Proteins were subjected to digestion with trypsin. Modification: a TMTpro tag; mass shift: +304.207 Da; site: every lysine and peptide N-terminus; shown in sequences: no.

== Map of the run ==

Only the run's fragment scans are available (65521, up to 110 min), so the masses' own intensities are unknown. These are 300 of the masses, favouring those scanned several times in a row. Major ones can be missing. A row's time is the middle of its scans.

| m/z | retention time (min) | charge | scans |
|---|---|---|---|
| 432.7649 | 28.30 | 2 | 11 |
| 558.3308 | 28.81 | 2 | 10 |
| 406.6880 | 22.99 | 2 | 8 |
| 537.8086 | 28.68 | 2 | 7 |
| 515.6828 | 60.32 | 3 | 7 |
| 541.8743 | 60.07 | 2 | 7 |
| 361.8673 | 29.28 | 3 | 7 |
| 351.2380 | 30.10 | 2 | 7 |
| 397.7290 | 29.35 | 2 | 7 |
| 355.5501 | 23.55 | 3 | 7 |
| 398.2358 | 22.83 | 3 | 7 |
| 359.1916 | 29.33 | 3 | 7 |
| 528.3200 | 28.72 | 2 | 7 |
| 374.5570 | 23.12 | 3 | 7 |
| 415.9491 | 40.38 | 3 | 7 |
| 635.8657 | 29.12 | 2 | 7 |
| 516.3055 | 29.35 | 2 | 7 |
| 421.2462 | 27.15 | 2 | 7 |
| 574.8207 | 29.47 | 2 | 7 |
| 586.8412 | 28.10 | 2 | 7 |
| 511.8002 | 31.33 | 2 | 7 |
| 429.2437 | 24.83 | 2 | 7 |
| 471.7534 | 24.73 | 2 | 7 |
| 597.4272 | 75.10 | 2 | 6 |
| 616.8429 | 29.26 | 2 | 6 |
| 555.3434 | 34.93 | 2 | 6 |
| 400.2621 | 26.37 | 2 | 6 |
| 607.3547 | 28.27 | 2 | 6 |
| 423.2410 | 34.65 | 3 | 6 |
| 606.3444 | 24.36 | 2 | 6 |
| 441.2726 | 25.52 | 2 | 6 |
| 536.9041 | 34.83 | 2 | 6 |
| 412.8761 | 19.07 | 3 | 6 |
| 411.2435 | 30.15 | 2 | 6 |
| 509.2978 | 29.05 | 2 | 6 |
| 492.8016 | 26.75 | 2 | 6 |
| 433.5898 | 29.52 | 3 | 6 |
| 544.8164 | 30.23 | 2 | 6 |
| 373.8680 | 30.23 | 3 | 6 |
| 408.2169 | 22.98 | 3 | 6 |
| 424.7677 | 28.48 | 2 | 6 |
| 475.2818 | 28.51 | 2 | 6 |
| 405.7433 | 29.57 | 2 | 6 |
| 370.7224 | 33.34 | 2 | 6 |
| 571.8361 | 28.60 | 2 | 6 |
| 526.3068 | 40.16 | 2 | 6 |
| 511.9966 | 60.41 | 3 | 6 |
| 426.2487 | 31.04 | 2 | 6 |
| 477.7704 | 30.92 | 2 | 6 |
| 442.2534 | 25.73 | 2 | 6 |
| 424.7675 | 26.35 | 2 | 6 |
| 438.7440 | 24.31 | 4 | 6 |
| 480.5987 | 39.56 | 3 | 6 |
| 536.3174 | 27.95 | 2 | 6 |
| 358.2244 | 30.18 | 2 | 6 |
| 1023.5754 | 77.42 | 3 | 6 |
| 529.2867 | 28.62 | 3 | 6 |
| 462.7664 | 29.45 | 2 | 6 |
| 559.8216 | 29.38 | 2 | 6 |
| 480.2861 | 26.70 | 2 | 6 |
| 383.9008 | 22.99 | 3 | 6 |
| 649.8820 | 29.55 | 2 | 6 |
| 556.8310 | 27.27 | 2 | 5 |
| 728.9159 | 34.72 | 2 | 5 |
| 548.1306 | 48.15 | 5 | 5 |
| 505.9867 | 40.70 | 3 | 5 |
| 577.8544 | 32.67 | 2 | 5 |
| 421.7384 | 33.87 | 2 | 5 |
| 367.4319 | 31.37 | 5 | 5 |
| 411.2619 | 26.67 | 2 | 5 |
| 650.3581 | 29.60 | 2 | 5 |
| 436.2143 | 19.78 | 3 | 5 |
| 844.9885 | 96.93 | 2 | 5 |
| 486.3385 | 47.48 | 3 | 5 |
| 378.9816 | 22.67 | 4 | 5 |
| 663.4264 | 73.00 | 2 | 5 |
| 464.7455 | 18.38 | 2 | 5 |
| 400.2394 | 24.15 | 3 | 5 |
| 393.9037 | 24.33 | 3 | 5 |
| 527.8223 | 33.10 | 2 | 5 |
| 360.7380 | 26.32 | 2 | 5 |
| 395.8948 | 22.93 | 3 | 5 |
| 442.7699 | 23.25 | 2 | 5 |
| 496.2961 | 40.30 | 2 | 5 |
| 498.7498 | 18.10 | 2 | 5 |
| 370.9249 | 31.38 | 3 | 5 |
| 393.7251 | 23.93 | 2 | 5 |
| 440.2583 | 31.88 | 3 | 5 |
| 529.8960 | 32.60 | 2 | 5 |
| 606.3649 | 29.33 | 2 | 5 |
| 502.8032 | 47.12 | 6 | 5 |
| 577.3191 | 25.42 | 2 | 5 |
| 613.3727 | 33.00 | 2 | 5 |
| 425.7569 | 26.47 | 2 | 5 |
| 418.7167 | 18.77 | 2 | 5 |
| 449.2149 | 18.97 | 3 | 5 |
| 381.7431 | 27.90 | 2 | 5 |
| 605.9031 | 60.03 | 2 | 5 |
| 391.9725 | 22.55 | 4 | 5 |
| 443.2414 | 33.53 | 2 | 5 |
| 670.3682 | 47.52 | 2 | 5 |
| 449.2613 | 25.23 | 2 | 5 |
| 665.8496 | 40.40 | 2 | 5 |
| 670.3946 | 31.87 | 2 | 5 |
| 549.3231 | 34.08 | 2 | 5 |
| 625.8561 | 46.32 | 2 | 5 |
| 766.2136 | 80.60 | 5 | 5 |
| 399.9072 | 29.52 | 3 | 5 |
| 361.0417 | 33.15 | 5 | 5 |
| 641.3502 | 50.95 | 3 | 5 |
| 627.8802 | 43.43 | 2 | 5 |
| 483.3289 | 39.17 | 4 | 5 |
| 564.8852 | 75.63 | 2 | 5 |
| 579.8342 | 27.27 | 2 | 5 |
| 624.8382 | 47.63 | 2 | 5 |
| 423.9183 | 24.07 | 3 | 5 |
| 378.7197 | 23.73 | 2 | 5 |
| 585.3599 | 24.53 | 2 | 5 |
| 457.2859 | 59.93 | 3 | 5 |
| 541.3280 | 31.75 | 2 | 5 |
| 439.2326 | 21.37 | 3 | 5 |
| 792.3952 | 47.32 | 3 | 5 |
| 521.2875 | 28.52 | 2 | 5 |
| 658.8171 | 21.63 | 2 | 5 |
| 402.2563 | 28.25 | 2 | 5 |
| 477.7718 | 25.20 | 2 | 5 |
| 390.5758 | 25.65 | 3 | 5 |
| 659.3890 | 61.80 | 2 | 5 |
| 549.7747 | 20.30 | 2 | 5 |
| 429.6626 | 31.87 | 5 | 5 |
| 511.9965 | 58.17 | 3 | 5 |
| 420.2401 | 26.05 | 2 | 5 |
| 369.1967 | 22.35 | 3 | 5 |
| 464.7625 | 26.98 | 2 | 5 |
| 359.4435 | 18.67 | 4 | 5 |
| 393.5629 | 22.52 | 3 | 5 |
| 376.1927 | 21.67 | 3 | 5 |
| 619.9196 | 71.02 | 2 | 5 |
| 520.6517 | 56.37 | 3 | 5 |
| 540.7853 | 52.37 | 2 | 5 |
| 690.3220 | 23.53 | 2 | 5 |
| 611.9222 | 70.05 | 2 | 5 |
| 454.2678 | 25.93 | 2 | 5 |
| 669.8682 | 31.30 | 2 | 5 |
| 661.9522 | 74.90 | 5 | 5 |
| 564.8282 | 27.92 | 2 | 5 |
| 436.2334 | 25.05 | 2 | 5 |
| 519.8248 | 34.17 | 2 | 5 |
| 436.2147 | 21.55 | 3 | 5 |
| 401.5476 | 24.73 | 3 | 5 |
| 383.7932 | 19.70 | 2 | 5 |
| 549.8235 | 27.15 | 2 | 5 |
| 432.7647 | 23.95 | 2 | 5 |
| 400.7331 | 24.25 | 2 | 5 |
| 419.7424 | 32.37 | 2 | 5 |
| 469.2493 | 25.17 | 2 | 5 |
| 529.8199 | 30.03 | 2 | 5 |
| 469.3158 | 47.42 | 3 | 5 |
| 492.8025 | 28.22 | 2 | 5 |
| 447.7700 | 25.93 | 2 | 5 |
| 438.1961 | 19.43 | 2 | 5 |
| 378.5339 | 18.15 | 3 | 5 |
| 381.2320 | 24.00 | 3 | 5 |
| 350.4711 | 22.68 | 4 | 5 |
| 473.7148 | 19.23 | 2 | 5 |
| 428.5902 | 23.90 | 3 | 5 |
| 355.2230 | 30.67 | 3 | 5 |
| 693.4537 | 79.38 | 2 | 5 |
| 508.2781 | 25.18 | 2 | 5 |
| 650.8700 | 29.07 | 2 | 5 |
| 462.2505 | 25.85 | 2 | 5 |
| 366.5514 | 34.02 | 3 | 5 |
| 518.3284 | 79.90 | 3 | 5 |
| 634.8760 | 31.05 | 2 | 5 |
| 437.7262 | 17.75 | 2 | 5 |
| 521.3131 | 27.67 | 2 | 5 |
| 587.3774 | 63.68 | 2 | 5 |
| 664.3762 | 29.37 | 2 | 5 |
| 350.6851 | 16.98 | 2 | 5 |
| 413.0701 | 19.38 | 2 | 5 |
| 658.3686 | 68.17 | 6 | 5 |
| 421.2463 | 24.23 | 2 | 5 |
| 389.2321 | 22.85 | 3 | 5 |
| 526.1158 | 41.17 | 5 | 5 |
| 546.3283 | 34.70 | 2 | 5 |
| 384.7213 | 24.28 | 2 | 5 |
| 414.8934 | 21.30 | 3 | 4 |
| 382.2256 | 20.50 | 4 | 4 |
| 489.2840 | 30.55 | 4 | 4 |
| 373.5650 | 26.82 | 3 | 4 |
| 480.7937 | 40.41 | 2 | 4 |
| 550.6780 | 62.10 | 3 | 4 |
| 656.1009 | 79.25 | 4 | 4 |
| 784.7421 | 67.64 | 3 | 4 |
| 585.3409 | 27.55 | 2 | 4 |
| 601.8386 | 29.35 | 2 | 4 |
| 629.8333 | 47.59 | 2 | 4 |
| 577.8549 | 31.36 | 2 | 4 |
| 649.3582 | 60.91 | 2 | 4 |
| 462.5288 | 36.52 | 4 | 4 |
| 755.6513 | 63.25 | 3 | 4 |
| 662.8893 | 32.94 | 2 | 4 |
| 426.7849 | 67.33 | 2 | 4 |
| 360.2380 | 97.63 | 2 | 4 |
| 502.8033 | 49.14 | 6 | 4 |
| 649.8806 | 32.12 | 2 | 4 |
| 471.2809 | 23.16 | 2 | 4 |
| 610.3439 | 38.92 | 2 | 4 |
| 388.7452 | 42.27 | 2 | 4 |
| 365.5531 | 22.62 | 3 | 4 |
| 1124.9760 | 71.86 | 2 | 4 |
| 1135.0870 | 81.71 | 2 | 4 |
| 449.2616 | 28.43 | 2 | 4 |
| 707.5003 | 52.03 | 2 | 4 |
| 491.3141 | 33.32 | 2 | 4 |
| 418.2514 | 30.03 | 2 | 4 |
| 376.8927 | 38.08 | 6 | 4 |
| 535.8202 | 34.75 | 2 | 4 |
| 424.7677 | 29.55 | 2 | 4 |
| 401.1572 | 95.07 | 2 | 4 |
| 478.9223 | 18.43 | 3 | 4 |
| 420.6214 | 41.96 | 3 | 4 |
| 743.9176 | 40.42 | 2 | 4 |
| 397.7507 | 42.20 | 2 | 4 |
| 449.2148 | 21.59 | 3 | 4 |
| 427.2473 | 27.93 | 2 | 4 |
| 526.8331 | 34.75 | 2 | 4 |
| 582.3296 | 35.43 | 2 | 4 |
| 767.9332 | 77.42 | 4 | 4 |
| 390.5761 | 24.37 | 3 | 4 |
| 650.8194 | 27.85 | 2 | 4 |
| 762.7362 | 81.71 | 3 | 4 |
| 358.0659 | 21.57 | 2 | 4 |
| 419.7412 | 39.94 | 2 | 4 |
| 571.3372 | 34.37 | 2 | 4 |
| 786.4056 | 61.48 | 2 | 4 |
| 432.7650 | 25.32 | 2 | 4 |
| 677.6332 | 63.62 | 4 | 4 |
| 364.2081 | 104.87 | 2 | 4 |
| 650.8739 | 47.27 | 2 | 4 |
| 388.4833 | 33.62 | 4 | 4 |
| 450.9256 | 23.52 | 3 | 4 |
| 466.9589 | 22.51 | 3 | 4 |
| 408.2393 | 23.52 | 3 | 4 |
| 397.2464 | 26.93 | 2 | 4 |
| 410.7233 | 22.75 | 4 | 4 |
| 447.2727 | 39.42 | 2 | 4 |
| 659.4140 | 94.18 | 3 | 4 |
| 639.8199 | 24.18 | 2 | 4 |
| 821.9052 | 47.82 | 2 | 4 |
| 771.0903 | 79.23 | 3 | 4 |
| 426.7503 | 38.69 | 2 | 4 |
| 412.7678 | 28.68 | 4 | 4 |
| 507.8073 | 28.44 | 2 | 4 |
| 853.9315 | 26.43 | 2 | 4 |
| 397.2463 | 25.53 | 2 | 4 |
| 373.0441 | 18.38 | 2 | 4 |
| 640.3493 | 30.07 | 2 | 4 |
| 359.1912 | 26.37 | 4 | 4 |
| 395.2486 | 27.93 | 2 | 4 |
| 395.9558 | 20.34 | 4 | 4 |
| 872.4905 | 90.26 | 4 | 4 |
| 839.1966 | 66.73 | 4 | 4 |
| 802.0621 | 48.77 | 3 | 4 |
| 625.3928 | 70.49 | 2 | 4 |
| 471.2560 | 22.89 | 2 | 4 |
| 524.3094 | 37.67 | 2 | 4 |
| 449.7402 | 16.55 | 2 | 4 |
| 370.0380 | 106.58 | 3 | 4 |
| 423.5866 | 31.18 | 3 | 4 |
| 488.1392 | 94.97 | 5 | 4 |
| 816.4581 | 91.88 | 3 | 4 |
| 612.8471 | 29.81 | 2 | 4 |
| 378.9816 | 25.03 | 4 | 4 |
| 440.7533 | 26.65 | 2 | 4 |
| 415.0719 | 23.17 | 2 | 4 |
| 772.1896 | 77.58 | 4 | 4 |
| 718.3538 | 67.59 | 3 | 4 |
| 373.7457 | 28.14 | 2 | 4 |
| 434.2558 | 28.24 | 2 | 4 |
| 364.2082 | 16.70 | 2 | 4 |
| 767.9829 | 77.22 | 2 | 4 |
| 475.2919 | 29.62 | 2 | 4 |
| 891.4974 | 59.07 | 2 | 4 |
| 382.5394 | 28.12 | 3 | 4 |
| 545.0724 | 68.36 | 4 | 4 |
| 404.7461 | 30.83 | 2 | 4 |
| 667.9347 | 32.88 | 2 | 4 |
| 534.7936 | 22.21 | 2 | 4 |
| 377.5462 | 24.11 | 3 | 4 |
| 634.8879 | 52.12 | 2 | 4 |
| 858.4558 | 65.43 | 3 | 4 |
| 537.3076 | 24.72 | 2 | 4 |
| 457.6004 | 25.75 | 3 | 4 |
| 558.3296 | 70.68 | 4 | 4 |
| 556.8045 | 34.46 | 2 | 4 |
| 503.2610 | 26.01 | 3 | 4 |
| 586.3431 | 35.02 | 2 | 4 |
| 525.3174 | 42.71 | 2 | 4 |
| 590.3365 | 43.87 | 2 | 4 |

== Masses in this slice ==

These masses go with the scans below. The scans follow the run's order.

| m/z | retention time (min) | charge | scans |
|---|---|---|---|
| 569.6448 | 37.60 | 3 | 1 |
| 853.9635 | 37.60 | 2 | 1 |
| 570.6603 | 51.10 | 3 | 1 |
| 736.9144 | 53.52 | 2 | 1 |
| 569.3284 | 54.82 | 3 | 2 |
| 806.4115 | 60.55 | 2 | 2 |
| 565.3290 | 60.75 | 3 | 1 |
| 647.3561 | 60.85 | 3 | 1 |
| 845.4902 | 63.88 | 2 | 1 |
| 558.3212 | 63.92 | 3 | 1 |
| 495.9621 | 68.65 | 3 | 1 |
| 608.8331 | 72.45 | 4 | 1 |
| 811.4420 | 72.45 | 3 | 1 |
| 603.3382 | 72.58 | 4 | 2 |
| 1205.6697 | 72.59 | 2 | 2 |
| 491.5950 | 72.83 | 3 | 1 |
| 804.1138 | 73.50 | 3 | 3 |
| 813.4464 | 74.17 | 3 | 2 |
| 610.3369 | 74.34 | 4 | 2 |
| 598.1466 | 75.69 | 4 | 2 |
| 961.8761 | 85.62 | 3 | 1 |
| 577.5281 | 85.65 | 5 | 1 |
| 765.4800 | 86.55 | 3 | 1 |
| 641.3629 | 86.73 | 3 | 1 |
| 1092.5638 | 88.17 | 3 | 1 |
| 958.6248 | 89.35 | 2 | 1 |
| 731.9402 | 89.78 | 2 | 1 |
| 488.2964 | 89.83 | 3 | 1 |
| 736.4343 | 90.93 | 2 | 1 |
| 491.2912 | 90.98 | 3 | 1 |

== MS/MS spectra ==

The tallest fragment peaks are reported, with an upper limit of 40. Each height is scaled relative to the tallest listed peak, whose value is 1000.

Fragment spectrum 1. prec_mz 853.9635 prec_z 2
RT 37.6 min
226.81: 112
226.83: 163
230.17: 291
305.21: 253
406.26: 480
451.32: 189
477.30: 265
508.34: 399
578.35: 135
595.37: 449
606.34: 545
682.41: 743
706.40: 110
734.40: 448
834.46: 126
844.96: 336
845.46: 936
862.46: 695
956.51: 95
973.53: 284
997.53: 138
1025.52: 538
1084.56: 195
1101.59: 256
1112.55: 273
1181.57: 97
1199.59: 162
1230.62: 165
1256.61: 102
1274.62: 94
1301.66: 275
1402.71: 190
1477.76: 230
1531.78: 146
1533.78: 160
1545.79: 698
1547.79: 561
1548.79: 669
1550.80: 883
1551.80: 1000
Peak labels: y1 at 451.32, y2 at 508.34, y3 at 595.37, y4 at 682.41, y5 at 845.46, y6 at 973.53, y7 at 1101.59, y8 at 1230.62, y9 at 1301.66, b1 at 406.26, b2 at 477.30, b3 at 606.34, b4 at 734.40, b5 at 862.46, b6 at 1025.52, b7 at 1112.55, b8 at 1199.59, b9 at 1256.61, y6-NH3 at 956.51, y7-NH3 at 1084.56, b8-H2O at 1181.57, a3 at 578.35, a4 at 706.40, a5 at 834.46, a6 at 997.53, parent-H2O++ at 844.96, intact tag at 305.21
Interpretation: TAEQQYSSGK, firm, 99%

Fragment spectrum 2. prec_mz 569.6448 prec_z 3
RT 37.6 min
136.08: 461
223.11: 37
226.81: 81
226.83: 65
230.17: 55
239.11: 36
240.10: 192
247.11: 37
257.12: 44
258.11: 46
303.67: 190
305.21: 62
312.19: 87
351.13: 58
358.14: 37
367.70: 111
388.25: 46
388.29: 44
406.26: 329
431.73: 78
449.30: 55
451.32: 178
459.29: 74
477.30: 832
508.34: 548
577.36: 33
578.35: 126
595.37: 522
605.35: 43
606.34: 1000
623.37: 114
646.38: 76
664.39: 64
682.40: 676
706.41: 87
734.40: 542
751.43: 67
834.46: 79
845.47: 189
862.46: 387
The same neutral mass as scan 1, in a different charge state and at about the same time. Recurring here: scan 1's b3, b4, b5, y1, y2, y3, y4 and y5.
Peak labels: y1 at 451.32, y2 at 508.34, y3 at 595.37, y4 at 682.40, y5 at 845.47, b1 at 406.26, b2 at 477.30, b3 at 606.34, b4 at 734.40, b5 at 862.46, y3-H2O at 577.36, y4-H2O at 664.39, b2-H2O at 459.29, a2 at 449.30, a3 at 578.35, a4 at 706.41, a5 at 834.46, int EQ-H2O at 240.10, int QQ at 257.12, int EQ at 258.11, imm(Y) at 136.08, intact tag at 305.21
Interpretation: TAEQQYSSGK, firm, 99%

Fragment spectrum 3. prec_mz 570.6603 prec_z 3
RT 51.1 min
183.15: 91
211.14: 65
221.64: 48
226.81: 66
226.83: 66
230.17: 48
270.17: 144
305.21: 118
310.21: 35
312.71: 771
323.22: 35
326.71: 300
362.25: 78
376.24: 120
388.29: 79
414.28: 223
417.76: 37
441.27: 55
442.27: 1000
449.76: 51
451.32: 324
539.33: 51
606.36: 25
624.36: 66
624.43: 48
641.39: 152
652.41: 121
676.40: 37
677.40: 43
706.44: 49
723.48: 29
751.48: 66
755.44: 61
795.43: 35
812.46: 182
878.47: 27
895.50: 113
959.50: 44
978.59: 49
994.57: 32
Peak labels: y1 at 451.32, y2 at 641.39, y3 at 755.44, y4 at 812.46, y5 at 959.50, b1 at 442.27, b1++ at 221.64, b2 at 539.33, b2++ at 270.17, b3 at 652.41, b3++ at 326.71, b4 at 751.48, b4++ at 376.24, b5++ at 449.76, y4-NH3 at 795.43, y5-CH4SO at 895.50, y6-CH4SO at 994.57, a1 at 414.28, a4 at 723.48, int PL-CO at 183.15, int PL at 211.14, int PLV at 310.21, intact tag at 305.21
Interpretation: HPLVM(+15.99)GNW(+3.99)K, good, 90%

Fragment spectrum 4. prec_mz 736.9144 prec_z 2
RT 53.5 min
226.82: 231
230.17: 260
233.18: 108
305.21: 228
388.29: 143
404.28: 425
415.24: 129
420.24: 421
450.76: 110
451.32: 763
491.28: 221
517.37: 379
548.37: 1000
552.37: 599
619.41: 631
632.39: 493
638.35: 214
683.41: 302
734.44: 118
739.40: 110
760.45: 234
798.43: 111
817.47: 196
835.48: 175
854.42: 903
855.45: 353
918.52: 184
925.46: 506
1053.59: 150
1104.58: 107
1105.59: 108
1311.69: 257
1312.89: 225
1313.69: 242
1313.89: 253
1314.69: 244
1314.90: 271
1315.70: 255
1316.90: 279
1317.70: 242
Peak labels: y1 at 451.32, y2 at 548.37, y3 at 619.41, y4 at 734.44, y5 at 835.48, y7 at 1053.59, b1 at 420.24, b2 at 491.28, b3 at 638.35, b4 at 739.40, b5 at 854.42, b6 at 925.46, y5-H2O at 817.47, intact tag at 305.21
Interpretation: DAFTDAPK, firm, 99%
Probably mixed in: VIDQGTGETM(+15.99)GDMTK [z=3] - b2 at 517.37, y2 at 552.37, b3 at 632.39, y3 at 683.41, b4 at 760.45, y4 at 798.43, y5 at 855.45, b6 at 918.52, b8 at 1104.58

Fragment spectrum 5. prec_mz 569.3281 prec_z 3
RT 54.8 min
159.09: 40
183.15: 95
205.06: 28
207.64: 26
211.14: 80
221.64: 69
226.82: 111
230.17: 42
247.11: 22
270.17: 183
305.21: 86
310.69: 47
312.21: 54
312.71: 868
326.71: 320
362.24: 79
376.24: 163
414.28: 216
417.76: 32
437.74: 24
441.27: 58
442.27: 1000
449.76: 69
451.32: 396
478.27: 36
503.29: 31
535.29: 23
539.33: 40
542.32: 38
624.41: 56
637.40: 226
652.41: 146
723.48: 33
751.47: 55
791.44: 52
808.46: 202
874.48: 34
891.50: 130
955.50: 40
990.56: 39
Compared with scan 3, the neutral mass is about 4.00 Da lighter. The peaks in common include scan 3's b1++, b2, b2++, b3, b3++, b4++, b5++ and y1. Moved by the same mass: scan 3's y2 to 637.40, y4 to 808.46, y5 to 955.50.
Peak labels: y1 at 451.32, y2 at 637.40, y4 at 808.46, y5 at 955.50, b1 at 442.27, b1++ at 221.64, b2 at 539.33, b2++ at 270.17, b3 at 652.41, b3++ at 326.71, b4++ at 376.24, b5++ at 449.76, b6++ at 478.27, b7++ at 535.29, y2-NH3++ at 310.69, y4-NH3 at 791.44, y5-CH4SO at 891.50, a1 at 414.28, a3 at 624.41, int PL-CO at 183.15, int M(+15.99)G at 205.06, int PL at 211.14, int VM(+15.99) at 247.11, imm(W) at 159.09, intact tag at 305.21
Interpretation: HPLVM(+15.99)GNWK, firm, 99%

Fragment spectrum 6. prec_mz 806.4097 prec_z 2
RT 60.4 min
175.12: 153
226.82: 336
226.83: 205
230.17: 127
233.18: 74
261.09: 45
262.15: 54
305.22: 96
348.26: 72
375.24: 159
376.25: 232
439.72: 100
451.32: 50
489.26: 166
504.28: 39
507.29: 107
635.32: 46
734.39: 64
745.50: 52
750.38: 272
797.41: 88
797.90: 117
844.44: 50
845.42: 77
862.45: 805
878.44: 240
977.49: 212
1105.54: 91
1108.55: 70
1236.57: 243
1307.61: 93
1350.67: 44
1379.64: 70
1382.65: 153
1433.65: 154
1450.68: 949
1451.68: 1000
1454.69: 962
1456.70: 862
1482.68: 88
Peak labels: y1 at 175.12, y2 at 262.15, y3 at 375.24, y4 at 504.28, y5 at 635.32, y6 at 734.39, y7 at 862.45, y9 at 1105.54, y10 at 1236.57, b1 at 376.25, b2 at 507.29, b4 at 750.38, b5 at 878.44, b7 at 1108.55, b9 at 1350.67, y7-H2O at 844.44, y7-NH3 at 845.42, a1 at 348.26, parent-H2O++ at 797.41, parent-NH3++ at 797.90, intact tag at 305.22
Interpretation: AMQDQVMELSR, firm, 99%

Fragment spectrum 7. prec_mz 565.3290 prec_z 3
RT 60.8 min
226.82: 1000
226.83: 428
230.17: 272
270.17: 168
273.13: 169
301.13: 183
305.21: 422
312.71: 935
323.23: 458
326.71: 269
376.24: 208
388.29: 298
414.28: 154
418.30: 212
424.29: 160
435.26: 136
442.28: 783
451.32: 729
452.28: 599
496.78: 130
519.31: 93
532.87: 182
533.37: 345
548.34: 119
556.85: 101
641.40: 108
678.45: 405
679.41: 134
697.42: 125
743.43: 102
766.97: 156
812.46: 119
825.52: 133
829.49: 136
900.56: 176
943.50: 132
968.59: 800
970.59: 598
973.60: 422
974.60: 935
Against scan 3, the neutral mass is about 15.99 Da lighter. The peaks in common include scan 3's b1, b2++, b3++, b4++, y1, y2 and y4. Shifted by that mass: scan 3's y5 to 943.50.
Peak labels: y1 at 451.32, y2 at 641.40, y4 at 812.46, y5 at 943.50, b1 at 442.28, b2++ at 270.17, b3++ at 326.71, b4++ at 376.24, a1 at 414.28, intact tag at 305.21
Interpretation: HPLVMGNW(+3.99)K, good, 90%

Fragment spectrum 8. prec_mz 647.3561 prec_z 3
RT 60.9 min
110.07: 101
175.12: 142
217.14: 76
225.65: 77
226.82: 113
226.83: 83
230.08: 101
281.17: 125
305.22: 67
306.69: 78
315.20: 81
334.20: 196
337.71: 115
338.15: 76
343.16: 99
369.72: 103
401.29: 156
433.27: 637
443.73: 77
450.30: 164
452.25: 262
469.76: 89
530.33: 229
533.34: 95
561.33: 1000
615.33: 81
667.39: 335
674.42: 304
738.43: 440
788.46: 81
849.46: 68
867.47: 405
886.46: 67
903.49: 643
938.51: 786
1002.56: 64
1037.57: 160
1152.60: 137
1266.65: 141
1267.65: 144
Peak labels: y1 at 175.12, y3 at 401.29, y4 at 530.33, y5 at 667.39, y5++ at 334.20, y6 at 738.43, y6++ at 369.72, y7 at 867.47, y8 at 938.51, y8++ at 469.76, y9 at 1037.57, y10 at 1152.60, y11 at 1266.65, b1 at 433.27, b2 at 561.33, b3 at 674.42, b4 at 788.46, b5 at 903.49, b6 at 1002.56, y7-H2O at 849.46, b5-NH3 at 886.46, a2 at 533.34, int ND at 230.08, int EAH at 338.15, int LND at 343.16, imm(H) at 110.07, intact tag at 305.22, y11 M+1 at 1267.65
Interpretation: QQLNDVAEAHELLR, firm, 99%

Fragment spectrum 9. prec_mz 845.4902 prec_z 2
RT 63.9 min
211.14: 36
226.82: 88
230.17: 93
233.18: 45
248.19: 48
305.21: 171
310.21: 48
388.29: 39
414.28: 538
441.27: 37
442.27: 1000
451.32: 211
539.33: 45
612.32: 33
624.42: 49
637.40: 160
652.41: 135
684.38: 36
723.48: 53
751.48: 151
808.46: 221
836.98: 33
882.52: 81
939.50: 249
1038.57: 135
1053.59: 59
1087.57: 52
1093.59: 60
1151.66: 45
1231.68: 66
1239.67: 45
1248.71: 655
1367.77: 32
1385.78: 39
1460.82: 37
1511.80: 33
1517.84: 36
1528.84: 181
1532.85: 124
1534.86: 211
Against scan 7, the neutral mass is about 4.00 Da lighter. Shared peaks include scan 7's b1 and y1. Shifted by that mass: scan 7's y2 to 637.40, y4 to 808.46, y5 to 939.50.
Peak labels: y1 at 451.32, y2 at 637.40, y4 at 808.46, y5 at 939.50, y6 at 1038.57, y7 at 1151.66, y8 at 1248.71, b1 at 442.27, b2 at 539.33, b3 at 652.41, b4 at 751.48, b5 at 882.52, b7 at 1053.59, b8 at 1239.67, y8-NH3 at 1231.68, a1 at 414.28, a3 at 624.42, a4 at 723.48, parent-NH3++ at 836.98, int PL at 211.14, int PLV at 310.21, int PLVMGN at 612.32, intact tag at 305.21
Interpretation: HPLVMGNWK, firm, 99%

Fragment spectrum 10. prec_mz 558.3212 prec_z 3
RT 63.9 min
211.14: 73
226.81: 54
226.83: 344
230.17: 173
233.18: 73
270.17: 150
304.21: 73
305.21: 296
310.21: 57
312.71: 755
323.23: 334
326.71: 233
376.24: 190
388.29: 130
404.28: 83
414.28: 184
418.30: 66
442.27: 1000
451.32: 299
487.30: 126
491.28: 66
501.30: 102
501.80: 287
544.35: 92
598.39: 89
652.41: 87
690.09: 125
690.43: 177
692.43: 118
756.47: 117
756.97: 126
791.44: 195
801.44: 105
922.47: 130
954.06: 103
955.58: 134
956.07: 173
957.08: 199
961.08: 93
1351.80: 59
Compared with scan 9, this peptide measures about 17.02 Da lighter. The peaks in common include scan 9's b1, b3 and y1. Moved by the same mass: scan 9's y4 to 791.44, y5 to 922.47.
Peak labels: y1 at 451.32, y4 at 791.44, y5 at 922.47, b1 at 442.27, b2++ at 270.17, b3 at 652.41, b3++ at 326.71, b4++ at 376.24, a1 at 414.28, int PLV at 310.21, intact tag at 305.21
Interpretation: HPLVMGN(-17.03)WK, fair, 70%

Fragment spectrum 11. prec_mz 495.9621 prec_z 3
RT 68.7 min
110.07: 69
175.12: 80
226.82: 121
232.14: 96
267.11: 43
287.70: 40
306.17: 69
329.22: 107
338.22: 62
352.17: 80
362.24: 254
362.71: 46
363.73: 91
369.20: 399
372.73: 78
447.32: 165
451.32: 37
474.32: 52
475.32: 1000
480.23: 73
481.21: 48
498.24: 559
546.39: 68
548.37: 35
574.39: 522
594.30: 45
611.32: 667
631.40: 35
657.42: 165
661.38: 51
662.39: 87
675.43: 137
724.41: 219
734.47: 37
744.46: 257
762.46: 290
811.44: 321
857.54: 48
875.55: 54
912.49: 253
Peak labels: y1 at 175.12, y2 at 232.14, y3 at 369.20, y4 at 498.24, y5 at 611.32, y5++ at 306.17, y6 at 724.41, y6++ at 362.71, y7 at 811.44, y8 at 912.49, b1 at 362.24, b2 at 475.32, b3 at 574.39, b4 at 675.43, b5 at 762.46, b6 at 875.55, y3-NH3 at 352.17, y4-H2O at 480.23, y4-NH3 at 481.21, y5-NH3 at 594.30, b4-H2O at 657.42, b5-H2O at 744.46, b6-H2O at 857.54, a2 at 447.32, a3 at 546.39, a5 at 734.47, int EH at 267.11, imm(H) at 110.07
Interpretation: GLVTSLIEHGR, firm, 99%

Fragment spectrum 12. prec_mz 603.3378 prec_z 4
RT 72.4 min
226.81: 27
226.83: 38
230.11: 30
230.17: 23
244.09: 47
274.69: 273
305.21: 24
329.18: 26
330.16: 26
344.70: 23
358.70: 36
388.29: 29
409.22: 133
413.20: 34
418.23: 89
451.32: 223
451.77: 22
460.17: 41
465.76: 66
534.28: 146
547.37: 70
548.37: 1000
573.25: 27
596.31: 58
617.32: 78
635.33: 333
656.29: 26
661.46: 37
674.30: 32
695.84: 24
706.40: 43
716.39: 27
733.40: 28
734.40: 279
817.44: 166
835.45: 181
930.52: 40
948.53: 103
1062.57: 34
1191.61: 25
Peak labels: y1 at 451.32, y2 at 548.37, y2++ at 274.69, y3 at 661.46, b3 at 534.28, b4 at 635.33, b5 at 734.40, b6 at 835.45, b7 at 948.53, b8 at 1062.57, b9 at 1191.61, b4-H2O at 617.32, b5-H2O at 716.39, b6-H2O at 817.44, b7-H2O at 930.52, a5 at 706.40, int TQ at 230.11, int NE at 244.09, int TLN at 329.18, int TDL at 330.16, int NETD at 460.17, intact tag at 305.21
Interpretation: GGDTVTLNETDLTQIPK, firm, 99%

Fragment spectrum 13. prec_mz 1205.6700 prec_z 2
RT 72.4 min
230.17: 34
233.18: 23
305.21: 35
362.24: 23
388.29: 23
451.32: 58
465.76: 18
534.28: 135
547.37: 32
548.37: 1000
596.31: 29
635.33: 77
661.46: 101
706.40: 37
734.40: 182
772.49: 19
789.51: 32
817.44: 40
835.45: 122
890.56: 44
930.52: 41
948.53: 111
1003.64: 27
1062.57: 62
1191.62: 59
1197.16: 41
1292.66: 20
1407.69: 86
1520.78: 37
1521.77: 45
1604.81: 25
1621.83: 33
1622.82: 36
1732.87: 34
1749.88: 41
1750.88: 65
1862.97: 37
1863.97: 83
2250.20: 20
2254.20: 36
The same neutral mass as scan 12, in a different charge state and at about the same time. The peaks in common include that scan's b5, b6, b7, b8, b9, y1, y2 and y3.
Peak labels: y1 at 451.32, y2 at 548.37, y3 at 661.46, y4 at 789.51, y5 at 890.56, y6 at 1003.64, b1 at 362.24, b3 at 534.28, b4 at 635.33, b5 at 734.40, b6 at 835.45, b7 at 948.53, b8 at 1062.57, b9 at 1191.62, b10 at 1292.66, b11 at 1407.69, b12 at 1520.78, b13 at 1621.83, b14 at 1749.88, b15 at 1862.97, y4-NH3 at 772.49, b6-H2O at 817.44, b7-H2O at 930.52, a5 at 706.40, parent-NH3++ at 1197.16, intact tag at 305.21, b12 M+1 at 1521.77, b13 M+1 at 1622.82, b14 M+1 at 1750.88, b15 M+1 at 1863.97
Interpretation: GGDTVTLNETDLTQIPK, firm, 99%

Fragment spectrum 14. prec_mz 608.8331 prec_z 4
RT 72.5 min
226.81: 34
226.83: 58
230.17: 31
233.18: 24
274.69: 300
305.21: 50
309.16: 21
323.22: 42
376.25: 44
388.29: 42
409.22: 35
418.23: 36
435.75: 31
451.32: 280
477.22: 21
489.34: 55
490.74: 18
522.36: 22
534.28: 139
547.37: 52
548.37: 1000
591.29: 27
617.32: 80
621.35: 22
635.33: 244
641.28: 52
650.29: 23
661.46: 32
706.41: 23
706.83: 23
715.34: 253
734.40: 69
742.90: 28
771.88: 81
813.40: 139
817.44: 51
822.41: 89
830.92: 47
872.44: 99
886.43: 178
Compared with scan 13, the neutral mass is about 21.98 Da heavier. The peaks in common include scan 13's b3, b4, b5, y1, y2 and y3.
Peak labels: y1 at 451.32, y2 at 548.37, y2++ at 274.69, y3 at 661.46, y8++ at 621.35, y10++ at 742.90, b3 at 534.28, b4 at 635.33, b5 at 734.40, b4-H2O at 617.32, b6-H2O at 817.44, a5 at 706.41, intact tag at 305.21
Interpretation: GGDTVTLNETDLTQIPK and a sodium ion in place of a proton (+21.982 Da), position not fixed by the fragments, good, 90%

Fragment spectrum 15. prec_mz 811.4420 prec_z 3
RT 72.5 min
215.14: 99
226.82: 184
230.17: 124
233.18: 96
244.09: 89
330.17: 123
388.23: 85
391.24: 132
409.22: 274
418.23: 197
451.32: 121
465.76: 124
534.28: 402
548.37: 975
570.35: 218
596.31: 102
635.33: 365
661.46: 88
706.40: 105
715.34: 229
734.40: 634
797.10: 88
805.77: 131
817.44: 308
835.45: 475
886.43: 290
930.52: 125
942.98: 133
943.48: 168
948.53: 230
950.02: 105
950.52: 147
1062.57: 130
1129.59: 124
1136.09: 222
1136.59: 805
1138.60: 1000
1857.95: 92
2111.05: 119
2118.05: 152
Same neutral mass as scan 14, in a different charge state and at about the same time. The peaks in common include that scan's b3, b4, b5, y1, y2 and y3.
Peak labels: y1 at 451.32, y2 at 548.37, y3 at 661.46, y14++ at 950.02, b3 at 534.28, b4 at 635.33, b5 at 734.40, b6 at 835.45, b7 at 948.53, b8 at 1062.57, b6-H2O at 817.44, b7-H2O at 930.52, a5 at 706.40, parent-NH3+++ at 805.77, int TL at 215.14, int NE at 244.09, y14++ M+1 at 950.52
Interpretation: GGDTVTLNETDLTQIPK + a sodium ion in place of a proton (+21.982 Da) (site open), good, 90%

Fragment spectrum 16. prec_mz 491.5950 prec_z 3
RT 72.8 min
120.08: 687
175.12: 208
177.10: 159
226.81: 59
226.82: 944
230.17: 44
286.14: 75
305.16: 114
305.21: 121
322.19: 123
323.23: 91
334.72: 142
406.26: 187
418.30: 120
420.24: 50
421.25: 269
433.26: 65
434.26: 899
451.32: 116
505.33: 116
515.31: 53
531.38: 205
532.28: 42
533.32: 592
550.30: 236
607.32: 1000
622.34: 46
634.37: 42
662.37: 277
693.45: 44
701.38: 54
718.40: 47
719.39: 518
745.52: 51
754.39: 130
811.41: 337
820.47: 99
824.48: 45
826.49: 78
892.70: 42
Peak labels: y1 at 175.12, y2 at 322.19, y3 at 421.25, y4 at 550.30, y5 at 607.32, y6 at 754.39, y7 at 811.41, b1 at 434.26, b2 at 533.32, b3 at 662.37, b4 at 719.39, y2-NH3 at 305.16, y4-H2O at 532.28, b2-H2O at 515.31, b4-H2O at 701.38, a1 at 406.26, a2 at 505.33, a3 at 634.37, int VEG at 286.14, imm(F) at 120.08, intact tag at 305.21
Interpretation: EVEGFGEVFR, firm, 99%

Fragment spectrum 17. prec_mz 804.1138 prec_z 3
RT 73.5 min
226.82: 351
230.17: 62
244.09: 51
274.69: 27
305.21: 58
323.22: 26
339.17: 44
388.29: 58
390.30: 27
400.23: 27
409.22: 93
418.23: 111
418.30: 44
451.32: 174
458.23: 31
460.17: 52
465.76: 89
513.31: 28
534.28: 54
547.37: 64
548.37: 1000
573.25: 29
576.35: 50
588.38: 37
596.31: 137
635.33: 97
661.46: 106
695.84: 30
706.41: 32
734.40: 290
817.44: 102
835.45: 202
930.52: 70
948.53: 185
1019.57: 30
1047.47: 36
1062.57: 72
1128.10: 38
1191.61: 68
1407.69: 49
The same neutral mass as scan 12, in a different charge state. Recurring here: that scan's b6, b7, b8, b9, y1, y2, y2++ and y3.
Peak labels: y1 at 451.32, y2 at 548.37, y2++ at 274.69, y3 at 661.46, b3 at 534.28, b4 at 635.33, b5 at 734.40, b6 at 835.45, b7 at 948.53, b8 at 1062.57, b9 at 1191.61, b11 at 1407.69, b6-H2O at 817.44, b7-H2O at 930.52, a5 at 706.41, int NE at 244.09, int TLNE at 458.23, int NETD at 460.17, intact tag at 305.21
Interpretation: GGDTVTLNETDLTQIPK, firm, 99%

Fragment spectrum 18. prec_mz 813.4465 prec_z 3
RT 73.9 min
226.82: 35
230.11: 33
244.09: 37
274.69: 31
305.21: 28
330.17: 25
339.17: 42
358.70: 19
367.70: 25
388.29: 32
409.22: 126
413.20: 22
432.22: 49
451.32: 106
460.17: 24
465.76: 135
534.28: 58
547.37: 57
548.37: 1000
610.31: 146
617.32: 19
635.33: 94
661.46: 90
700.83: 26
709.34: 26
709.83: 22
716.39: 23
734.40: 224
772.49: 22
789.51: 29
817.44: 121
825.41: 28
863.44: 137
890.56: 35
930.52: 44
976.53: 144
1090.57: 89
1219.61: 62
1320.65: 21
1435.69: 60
Relative to scan 13, this peptide measures about 27.99 Da heavier. Shared peaks include scan 13's b3, b4, b5, y1, y2, y3, y4 and y5. Moved by the same mass: that scan's b6 to 863.44, b7 to 976.53, b8 to 1090.57, b9 to 1219.61, b10 to 1320.65.
Peak labels: y1 at 451.32, y2 at 548.37, y2++ at 274.69, y3 at 661.46, y4 at 789.51, y5 at 890.56, b3 at 534.28, b4 at 635.33, b5 at 734.40, b6 at 863.44, b7 at 976.53, b8 at 1090.57, b9 at 1219.61, b10 at 1320.65, b11 at 1435.69, y4-NH3 at 772.49, b4-H2O at 617.32, b5-H2O at 716.39, int TQ at 230.11, int NE at 244.09, int TVT(+27.99) at 330.17, int NETD at 460.17, intact tag at 305.21
Interpretation: GGDTVT(+27.99)LNETDLTQIPK, good, 90%

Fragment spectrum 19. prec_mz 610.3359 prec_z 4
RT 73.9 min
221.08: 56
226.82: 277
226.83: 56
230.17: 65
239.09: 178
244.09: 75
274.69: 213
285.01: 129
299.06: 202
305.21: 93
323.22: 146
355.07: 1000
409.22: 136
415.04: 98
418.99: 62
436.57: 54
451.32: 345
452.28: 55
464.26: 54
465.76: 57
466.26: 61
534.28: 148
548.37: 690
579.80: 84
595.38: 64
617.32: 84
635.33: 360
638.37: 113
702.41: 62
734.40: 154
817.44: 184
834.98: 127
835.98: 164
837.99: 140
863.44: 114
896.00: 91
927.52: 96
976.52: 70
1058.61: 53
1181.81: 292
Peak labels: y1 at 451.32, y2 at 548.37, y2++ at 274.69, b3 at 534.28, b4 at 635.33, b5 at 734.40, b6 at 863.44, b7 at 976.52, b4-H2O at 617.32, intact tag at 305.21
Interpretation: GGDTVT(+27.99)LNETDLTQIPK, speculative, 35%

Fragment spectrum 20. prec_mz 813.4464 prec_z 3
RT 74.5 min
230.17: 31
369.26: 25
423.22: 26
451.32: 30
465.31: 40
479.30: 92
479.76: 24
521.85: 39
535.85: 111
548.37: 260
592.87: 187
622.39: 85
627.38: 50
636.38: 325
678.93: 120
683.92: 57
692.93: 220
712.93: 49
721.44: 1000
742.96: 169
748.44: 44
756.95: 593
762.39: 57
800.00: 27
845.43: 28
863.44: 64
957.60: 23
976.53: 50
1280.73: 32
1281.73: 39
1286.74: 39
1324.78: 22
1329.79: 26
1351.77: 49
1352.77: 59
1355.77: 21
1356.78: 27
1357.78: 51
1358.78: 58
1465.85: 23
Peak labels: y1 at 451.32, y2 at 548.37, b5 at 762.39, b6 at 863.44, b7 at 976.53, b6-H2O at 845.43
Interpretation: GGDT(+27.99)VTLNETDLTQIPK, speculative, 35%

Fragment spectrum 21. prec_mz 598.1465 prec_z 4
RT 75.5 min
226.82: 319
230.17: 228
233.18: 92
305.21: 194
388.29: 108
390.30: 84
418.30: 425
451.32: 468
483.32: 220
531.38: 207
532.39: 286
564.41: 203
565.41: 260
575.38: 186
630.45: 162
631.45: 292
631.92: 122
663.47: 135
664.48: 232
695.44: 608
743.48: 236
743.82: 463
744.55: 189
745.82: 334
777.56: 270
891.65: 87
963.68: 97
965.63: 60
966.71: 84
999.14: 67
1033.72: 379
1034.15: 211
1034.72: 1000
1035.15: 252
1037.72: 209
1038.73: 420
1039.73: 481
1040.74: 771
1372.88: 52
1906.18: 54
Peak labels: y1 at 451.32, y3 at 695.44, b3 at 965.63, b3++ at 483.32, b5++ at 575.38, b6++ at 631.92, intact tag at 305.21
Interpretation: KIDAIIKPFK, firm, 99%

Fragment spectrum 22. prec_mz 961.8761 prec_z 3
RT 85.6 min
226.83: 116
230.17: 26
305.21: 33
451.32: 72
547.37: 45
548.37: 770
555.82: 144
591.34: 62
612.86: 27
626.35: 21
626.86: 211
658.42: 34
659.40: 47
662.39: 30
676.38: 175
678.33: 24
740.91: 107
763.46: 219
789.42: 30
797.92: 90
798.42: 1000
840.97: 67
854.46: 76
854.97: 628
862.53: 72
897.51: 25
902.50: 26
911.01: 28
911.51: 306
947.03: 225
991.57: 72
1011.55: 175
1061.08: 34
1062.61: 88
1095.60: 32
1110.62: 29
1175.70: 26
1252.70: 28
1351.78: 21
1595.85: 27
Peak labels: y1 at 451.32, y2 at 548.37, y4 at 763.46, y5 at 862.53, y6 at 991.57, y7 at 1062.61, y8 at 1175.70, b4 at 1110.62, b4++ at 555.82, b5++ at 591.34, b6 at 1252.70, b6++ at 626.86, b7 at 1351.78, b7++ at 676.38, b8++ at 740.91, b9 at 1595.85, b9++ at 798.42, b10++ at 854.97, b11++ at 911.51, b12++ at 947.03, b13++ at 1011.55, b14++ at 1061.08, y3-H2O at 658.42, y3-NH3 at 659.40, b9-H2O++ at 789.42, b11-H2O++ at 902.50, b15-H2O++ at 1095.60, intact tag at 305.21
Interpretation: KEEDAAVEDLLAEVSQPK, firm, 99%

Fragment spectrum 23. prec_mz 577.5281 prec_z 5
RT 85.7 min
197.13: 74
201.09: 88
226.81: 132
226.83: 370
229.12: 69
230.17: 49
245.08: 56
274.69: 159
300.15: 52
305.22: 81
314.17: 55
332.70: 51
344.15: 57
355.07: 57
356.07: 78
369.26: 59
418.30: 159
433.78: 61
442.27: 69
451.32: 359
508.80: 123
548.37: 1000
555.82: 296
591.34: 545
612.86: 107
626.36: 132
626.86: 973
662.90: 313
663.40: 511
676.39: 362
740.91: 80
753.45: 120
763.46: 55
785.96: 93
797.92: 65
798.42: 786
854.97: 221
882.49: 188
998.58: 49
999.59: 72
Same neutral mass as scan 22, in a different charge state and at about the same time. Shared peaks include that scan's b6++, b7++, b8++, b9++, b10++, y1, y2 and y4.
Peak labels: y1 at 451.32, y2 at 548.37, y2++ at 274.69, y4 at 763.46, b1++ at 369.26, b2++ at 433.78, b4++ at 555.82, b5++ at 591.34, b6++ at 626.86, b7++ at 676.39, b8++ at 740.91, b9++ at 798.42, b10++ at 854.97, int AE at 201.09, int VE at 229.12, int ED at 245.08, int AVE at 300.15, int LAE at 314.17, int VED at 344.15, intact tag at 305.22
Interpretation: KEEDAAVEDLLAEVSQPK, firm, 99%

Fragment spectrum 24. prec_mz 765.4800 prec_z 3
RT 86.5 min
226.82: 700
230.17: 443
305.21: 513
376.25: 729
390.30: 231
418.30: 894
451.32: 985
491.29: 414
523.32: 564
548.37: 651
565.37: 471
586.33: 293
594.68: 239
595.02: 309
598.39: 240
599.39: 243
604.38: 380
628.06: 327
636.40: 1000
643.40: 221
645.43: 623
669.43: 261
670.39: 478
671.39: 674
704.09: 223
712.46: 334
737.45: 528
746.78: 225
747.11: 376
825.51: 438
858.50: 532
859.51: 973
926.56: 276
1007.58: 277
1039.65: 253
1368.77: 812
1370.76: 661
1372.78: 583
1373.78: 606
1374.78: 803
Peak labels: y1 at 451.32, y2 at 548.37, y3 at 645.43, b1 at 418.30, b7++ at 712.46, b9++ at 825.51, a1 at 390.30, intact tag at 305.21
Interpretation: LLAFLKEPEPPK, good, 90%

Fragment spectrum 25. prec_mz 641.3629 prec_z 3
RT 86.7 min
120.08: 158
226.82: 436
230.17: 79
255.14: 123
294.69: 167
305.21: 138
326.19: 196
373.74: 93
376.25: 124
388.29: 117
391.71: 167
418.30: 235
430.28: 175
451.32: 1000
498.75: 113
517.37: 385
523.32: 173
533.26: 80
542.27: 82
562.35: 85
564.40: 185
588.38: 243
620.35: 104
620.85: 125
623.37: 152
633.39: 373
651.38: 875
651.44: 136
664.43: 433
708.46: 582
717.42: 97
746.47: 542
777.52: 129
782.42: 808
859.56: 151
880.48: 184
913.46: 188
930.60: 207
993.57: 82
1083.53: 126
Peak labels: y1 at 451.32, y2 at 564.40, y3 at 651.44, y4 at 708.46, b1 at 376.25, b2 at 523.32, b3 at 651.38, b4 at 782.42, b5 at 913.46, b7-H2O at 1083.53, imm(F) at 120.08, intact tag at 305.21
Interpretation: AFQMMTSLGSLK, firm, 99%

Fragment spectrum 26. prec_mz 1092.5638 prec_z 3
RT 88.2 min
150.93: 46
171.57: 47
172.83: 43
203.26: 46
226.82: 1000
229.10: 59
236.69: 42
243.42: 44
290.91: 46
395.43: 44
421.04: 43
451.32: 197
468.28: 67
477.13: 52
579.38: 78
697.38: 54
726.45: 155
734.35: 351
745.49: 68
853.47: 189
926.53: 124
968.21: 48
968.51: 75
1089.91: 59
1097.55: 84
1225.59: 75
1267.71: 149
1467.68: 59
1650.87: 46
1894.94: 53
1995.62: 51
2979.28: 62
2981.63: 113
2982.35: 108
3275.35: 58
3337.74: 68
Peak labels: y1 at 451.32, y2 at 579.38, y3 at 726.45, y5 at 926.53, y8 at 1267.71, b1 at 468.28, b3 at 697.38, b5 at 853.47, b6 at 968.51, b7 at 1097.55, b8 at 1225.59, b11 at 1467.68
Interpretation: YTQGVDEQGNAIDVVDPMLAEFQK, firm, 99%

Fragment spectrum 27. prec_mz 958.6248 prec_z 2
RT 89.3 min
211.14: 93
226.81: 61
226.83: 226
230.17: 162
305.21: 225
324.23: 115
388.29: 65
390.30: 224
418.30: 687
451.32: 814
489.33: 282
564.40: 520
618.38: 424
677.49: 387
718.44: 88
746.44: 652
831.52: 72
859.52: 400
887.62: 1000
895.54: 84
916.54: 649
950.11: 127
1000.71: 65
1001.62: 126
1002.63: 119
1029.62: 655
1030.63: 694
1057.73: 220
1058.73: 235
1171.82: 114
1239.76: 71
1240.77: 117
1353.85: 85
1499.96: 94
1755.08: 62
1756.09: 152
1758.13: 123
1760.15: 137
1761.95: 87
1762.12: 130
Peak labels: y1 at 451.32, y2 at 564.40, y3 at 677.49, y5 at 887.62, y6 at 1000.71, y7 at 1057.73, b1 at 418.30, b2 at 489.33, b3 at 618.38, b4 at 746.44, b5 at 859.52, b6 at 916.54, b7 at 1029.62, b9 at 1239.76, a1 at 390.30, a4 at 718.44, a5 at 831.52, parent-NH3++ at 950.11, int LP at 211.14, int LPI at 324.23, intact tag at 305.21, b7 M+1 at 1030.63, y7 M+1 at 1058.73
Interpretation: IAEQIGLPIIIK, firm, 99%

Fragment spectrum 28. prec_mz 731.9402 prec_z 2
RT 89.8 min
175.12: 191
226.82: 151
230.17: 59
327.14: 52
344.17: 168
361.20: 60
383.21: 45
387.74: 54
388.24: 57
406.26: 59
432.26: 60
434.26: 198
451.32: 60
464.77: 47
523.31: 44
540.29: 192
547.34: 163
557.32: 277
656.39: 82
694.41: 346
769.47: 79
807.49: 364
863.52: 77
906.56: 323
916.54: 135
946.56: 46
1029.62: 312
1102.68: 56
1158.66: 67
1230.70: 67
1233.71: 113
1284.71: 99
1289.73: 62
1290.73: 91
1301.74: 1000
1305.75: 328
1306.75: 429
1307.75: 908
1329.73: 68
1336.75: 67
Peak labels: y1 at 175.12, y2 at 361.20, y4 at 557.32, y5 at 656.39, y6 at 769.47, y7 at 916.54, y8 at 1029.62, b1 at 434.26, b2 at 547.34, b3 at 694.41, b4 at 807.49, b5 at 906.56, b7 at 1102.68, y2-NH3 at 344.17, y4-NH3 at 540.29, a1 at 406.26, int PVW at 383.21
Interpretation: ELFIVPVWR, firm, 99%

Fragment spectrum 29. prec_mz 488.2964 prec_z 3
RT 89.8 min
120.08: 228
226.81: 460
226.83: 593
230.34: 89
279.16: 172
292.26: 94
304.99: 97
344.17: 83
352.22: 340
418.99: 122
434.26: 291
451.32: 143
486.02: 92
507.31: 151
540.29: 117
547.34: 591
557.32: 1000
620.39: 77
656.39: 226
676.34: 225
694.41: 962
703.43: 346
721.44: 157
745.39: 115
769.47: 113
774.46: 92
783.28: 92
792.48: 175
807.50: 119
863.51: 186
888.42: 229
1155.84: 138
Same neutral mass as scan 28, at another charge and at about the same time. Recurring here: scan 28's b1, b2, b3, b4, y4, y5 and y6.
Peak labels: y4 at 557.32, y4++ at 279.16, y5 at 656.39, y6 at 769.47, b1 at 434.26, b2 at 547.34, b3 at 694.41, b4 at 807.50, y2-NH3 at 344.17, y4-NH3 at 540.29, imm(F) at 120.08
Interpretation: ELFIVPVWR, firm, 99%

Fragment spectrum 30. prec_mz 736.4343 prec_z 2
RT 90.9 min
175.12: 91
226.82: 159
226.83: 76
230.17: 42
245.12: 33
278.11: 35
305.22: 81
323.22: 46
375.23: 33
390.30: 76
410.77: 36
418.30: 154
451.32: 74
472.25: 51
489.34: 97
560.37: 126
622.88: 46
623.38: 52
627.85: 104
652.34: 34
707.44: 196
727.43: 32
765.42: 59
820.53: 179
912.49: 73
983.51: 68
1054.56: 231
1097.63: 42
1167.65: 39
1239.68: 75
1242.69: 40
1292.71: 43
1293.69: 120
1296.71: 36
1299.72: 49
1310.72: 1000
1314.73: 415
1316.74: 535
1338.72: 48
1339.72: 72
Peak labels: y1 at 175.12, y3 at 375.23, y5 at 652.34, y6 at 765.42, y7 at 912.49, y8 at 983.51, y9 at 1054.56, b1 at 418.30, b2 at 489.34, b3 at 560.37, b4 at 707.44, b5 at 820.53, b7 at 1097.63, y2-NH3 at 245.12, y4-NH3 at 472.25, a1 at 390.30, parent-H2O++ at 727.43, intact tag at 305.22
Interpretation: LAAFIYNLSR, firm, 99%

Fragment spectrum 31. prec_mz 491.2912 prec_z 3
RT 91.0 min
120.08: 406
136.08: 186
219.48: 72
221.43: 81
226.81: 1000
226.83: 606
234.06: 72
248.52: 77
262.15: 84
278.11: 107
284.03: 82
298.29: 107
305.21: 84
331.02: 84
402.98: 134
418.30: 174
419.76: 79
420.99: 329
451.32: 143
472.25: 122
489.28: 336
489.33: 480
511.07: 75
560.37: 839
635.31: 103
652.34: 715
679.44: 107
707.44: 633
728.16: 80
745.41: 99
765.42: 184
Same neutral mass as scan 30, at another charge and at about the same time. Shared peaks include that scan's b1, b2, b3, b4, y5 and y6.
Peak labels: y2 at 262.15, y4 at 489.28, y5 at 652.34, y6 at 765.42, b1 at 418.30, b2 at 489.33, b3 at 560.37, b4 at 707.44, y4-NH3 at 472.25, y5-NH3 at 635.31, a4 at 679.44, int YN at 278.11, imm(F) at 120.08, imm(Y) at 136.08, intact tag at 305.21
Interpretation: LAAFIYNLSR, firm, 99%

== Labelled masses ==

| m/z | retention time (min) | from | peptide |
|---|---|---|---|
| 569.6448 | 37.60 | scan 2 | TAEQQYSSGK |
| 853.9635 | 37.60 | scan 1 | TAEQQYSSGK |
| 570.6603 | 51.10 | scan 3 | HPLVM(+15.99)GNW(+3.99)K |
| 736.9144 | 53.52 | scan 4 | DAFTDAPK |
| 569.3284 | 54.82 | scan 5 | HPLVM(+15.99)GNWK |
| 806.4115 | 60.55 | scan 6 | AMQDQVMELSR |
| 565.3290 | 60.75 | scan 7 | HPLVMGNW(+3.99)K |
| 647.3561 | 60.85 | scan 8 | QQLNDVAEAHELLR |
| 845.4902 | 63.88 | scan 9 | HPLVMGNWK |
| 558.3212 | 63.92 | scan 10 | HPLVMGN(-17.03)WK (uncertain) |
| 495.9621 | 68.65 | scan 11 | GLVTSLIEHGR |
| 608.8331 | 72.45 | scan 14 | GGDTVTLNETDLTQIPK plus a sodium ion in place of a proton (+21.982 Da), site not determined |
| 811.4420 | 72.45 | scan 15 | GGDTVTLNETDLTQIPK with a sodium ion in place of a proton (+21.982 Da) (unlocalised) |
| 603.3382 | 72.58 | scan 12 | GGDTVTLNETDLTQIPK |
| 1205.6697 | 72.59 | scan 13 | GGDTVTLNETDLTQIPK |
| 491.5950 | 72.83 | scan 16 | EVEGFGEVFR |
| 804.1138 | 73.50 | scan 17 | GGDTVTLNETDLTQIPK |
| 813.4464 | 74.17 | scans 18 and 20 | GGDTVT(+27.99)LNETDLTQIPK |
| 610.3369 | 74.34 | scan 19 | GGDTVT(+27.99)LNETDLTQIPK (only a guess) |
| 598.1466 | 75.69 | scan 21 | KIDAIIKPFK |
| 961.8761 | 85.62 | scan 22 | KEEDAAVEDLLAEVSQPK |
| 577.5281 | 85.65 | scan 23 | KEEDAAVEDLLAEVSQPK |
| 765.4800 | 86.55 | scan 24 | LLAFLKEPEPPK |
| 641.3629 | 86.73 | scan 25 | AFQMMTSLGSLK |
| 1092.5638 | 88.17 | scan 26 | YTQGVDEQGNAIDVVDPMLAEFQK |
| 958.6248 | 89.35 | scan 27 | IAEQIGLPIIIK |
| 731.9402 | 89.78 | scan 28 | ELFIVPVWR |
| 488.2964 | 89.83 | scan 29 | ELFIVPVWR |
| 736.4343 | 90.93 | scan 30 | LAAFIYNLSR |
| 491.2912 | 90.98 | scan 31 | LAAFIYNLSR |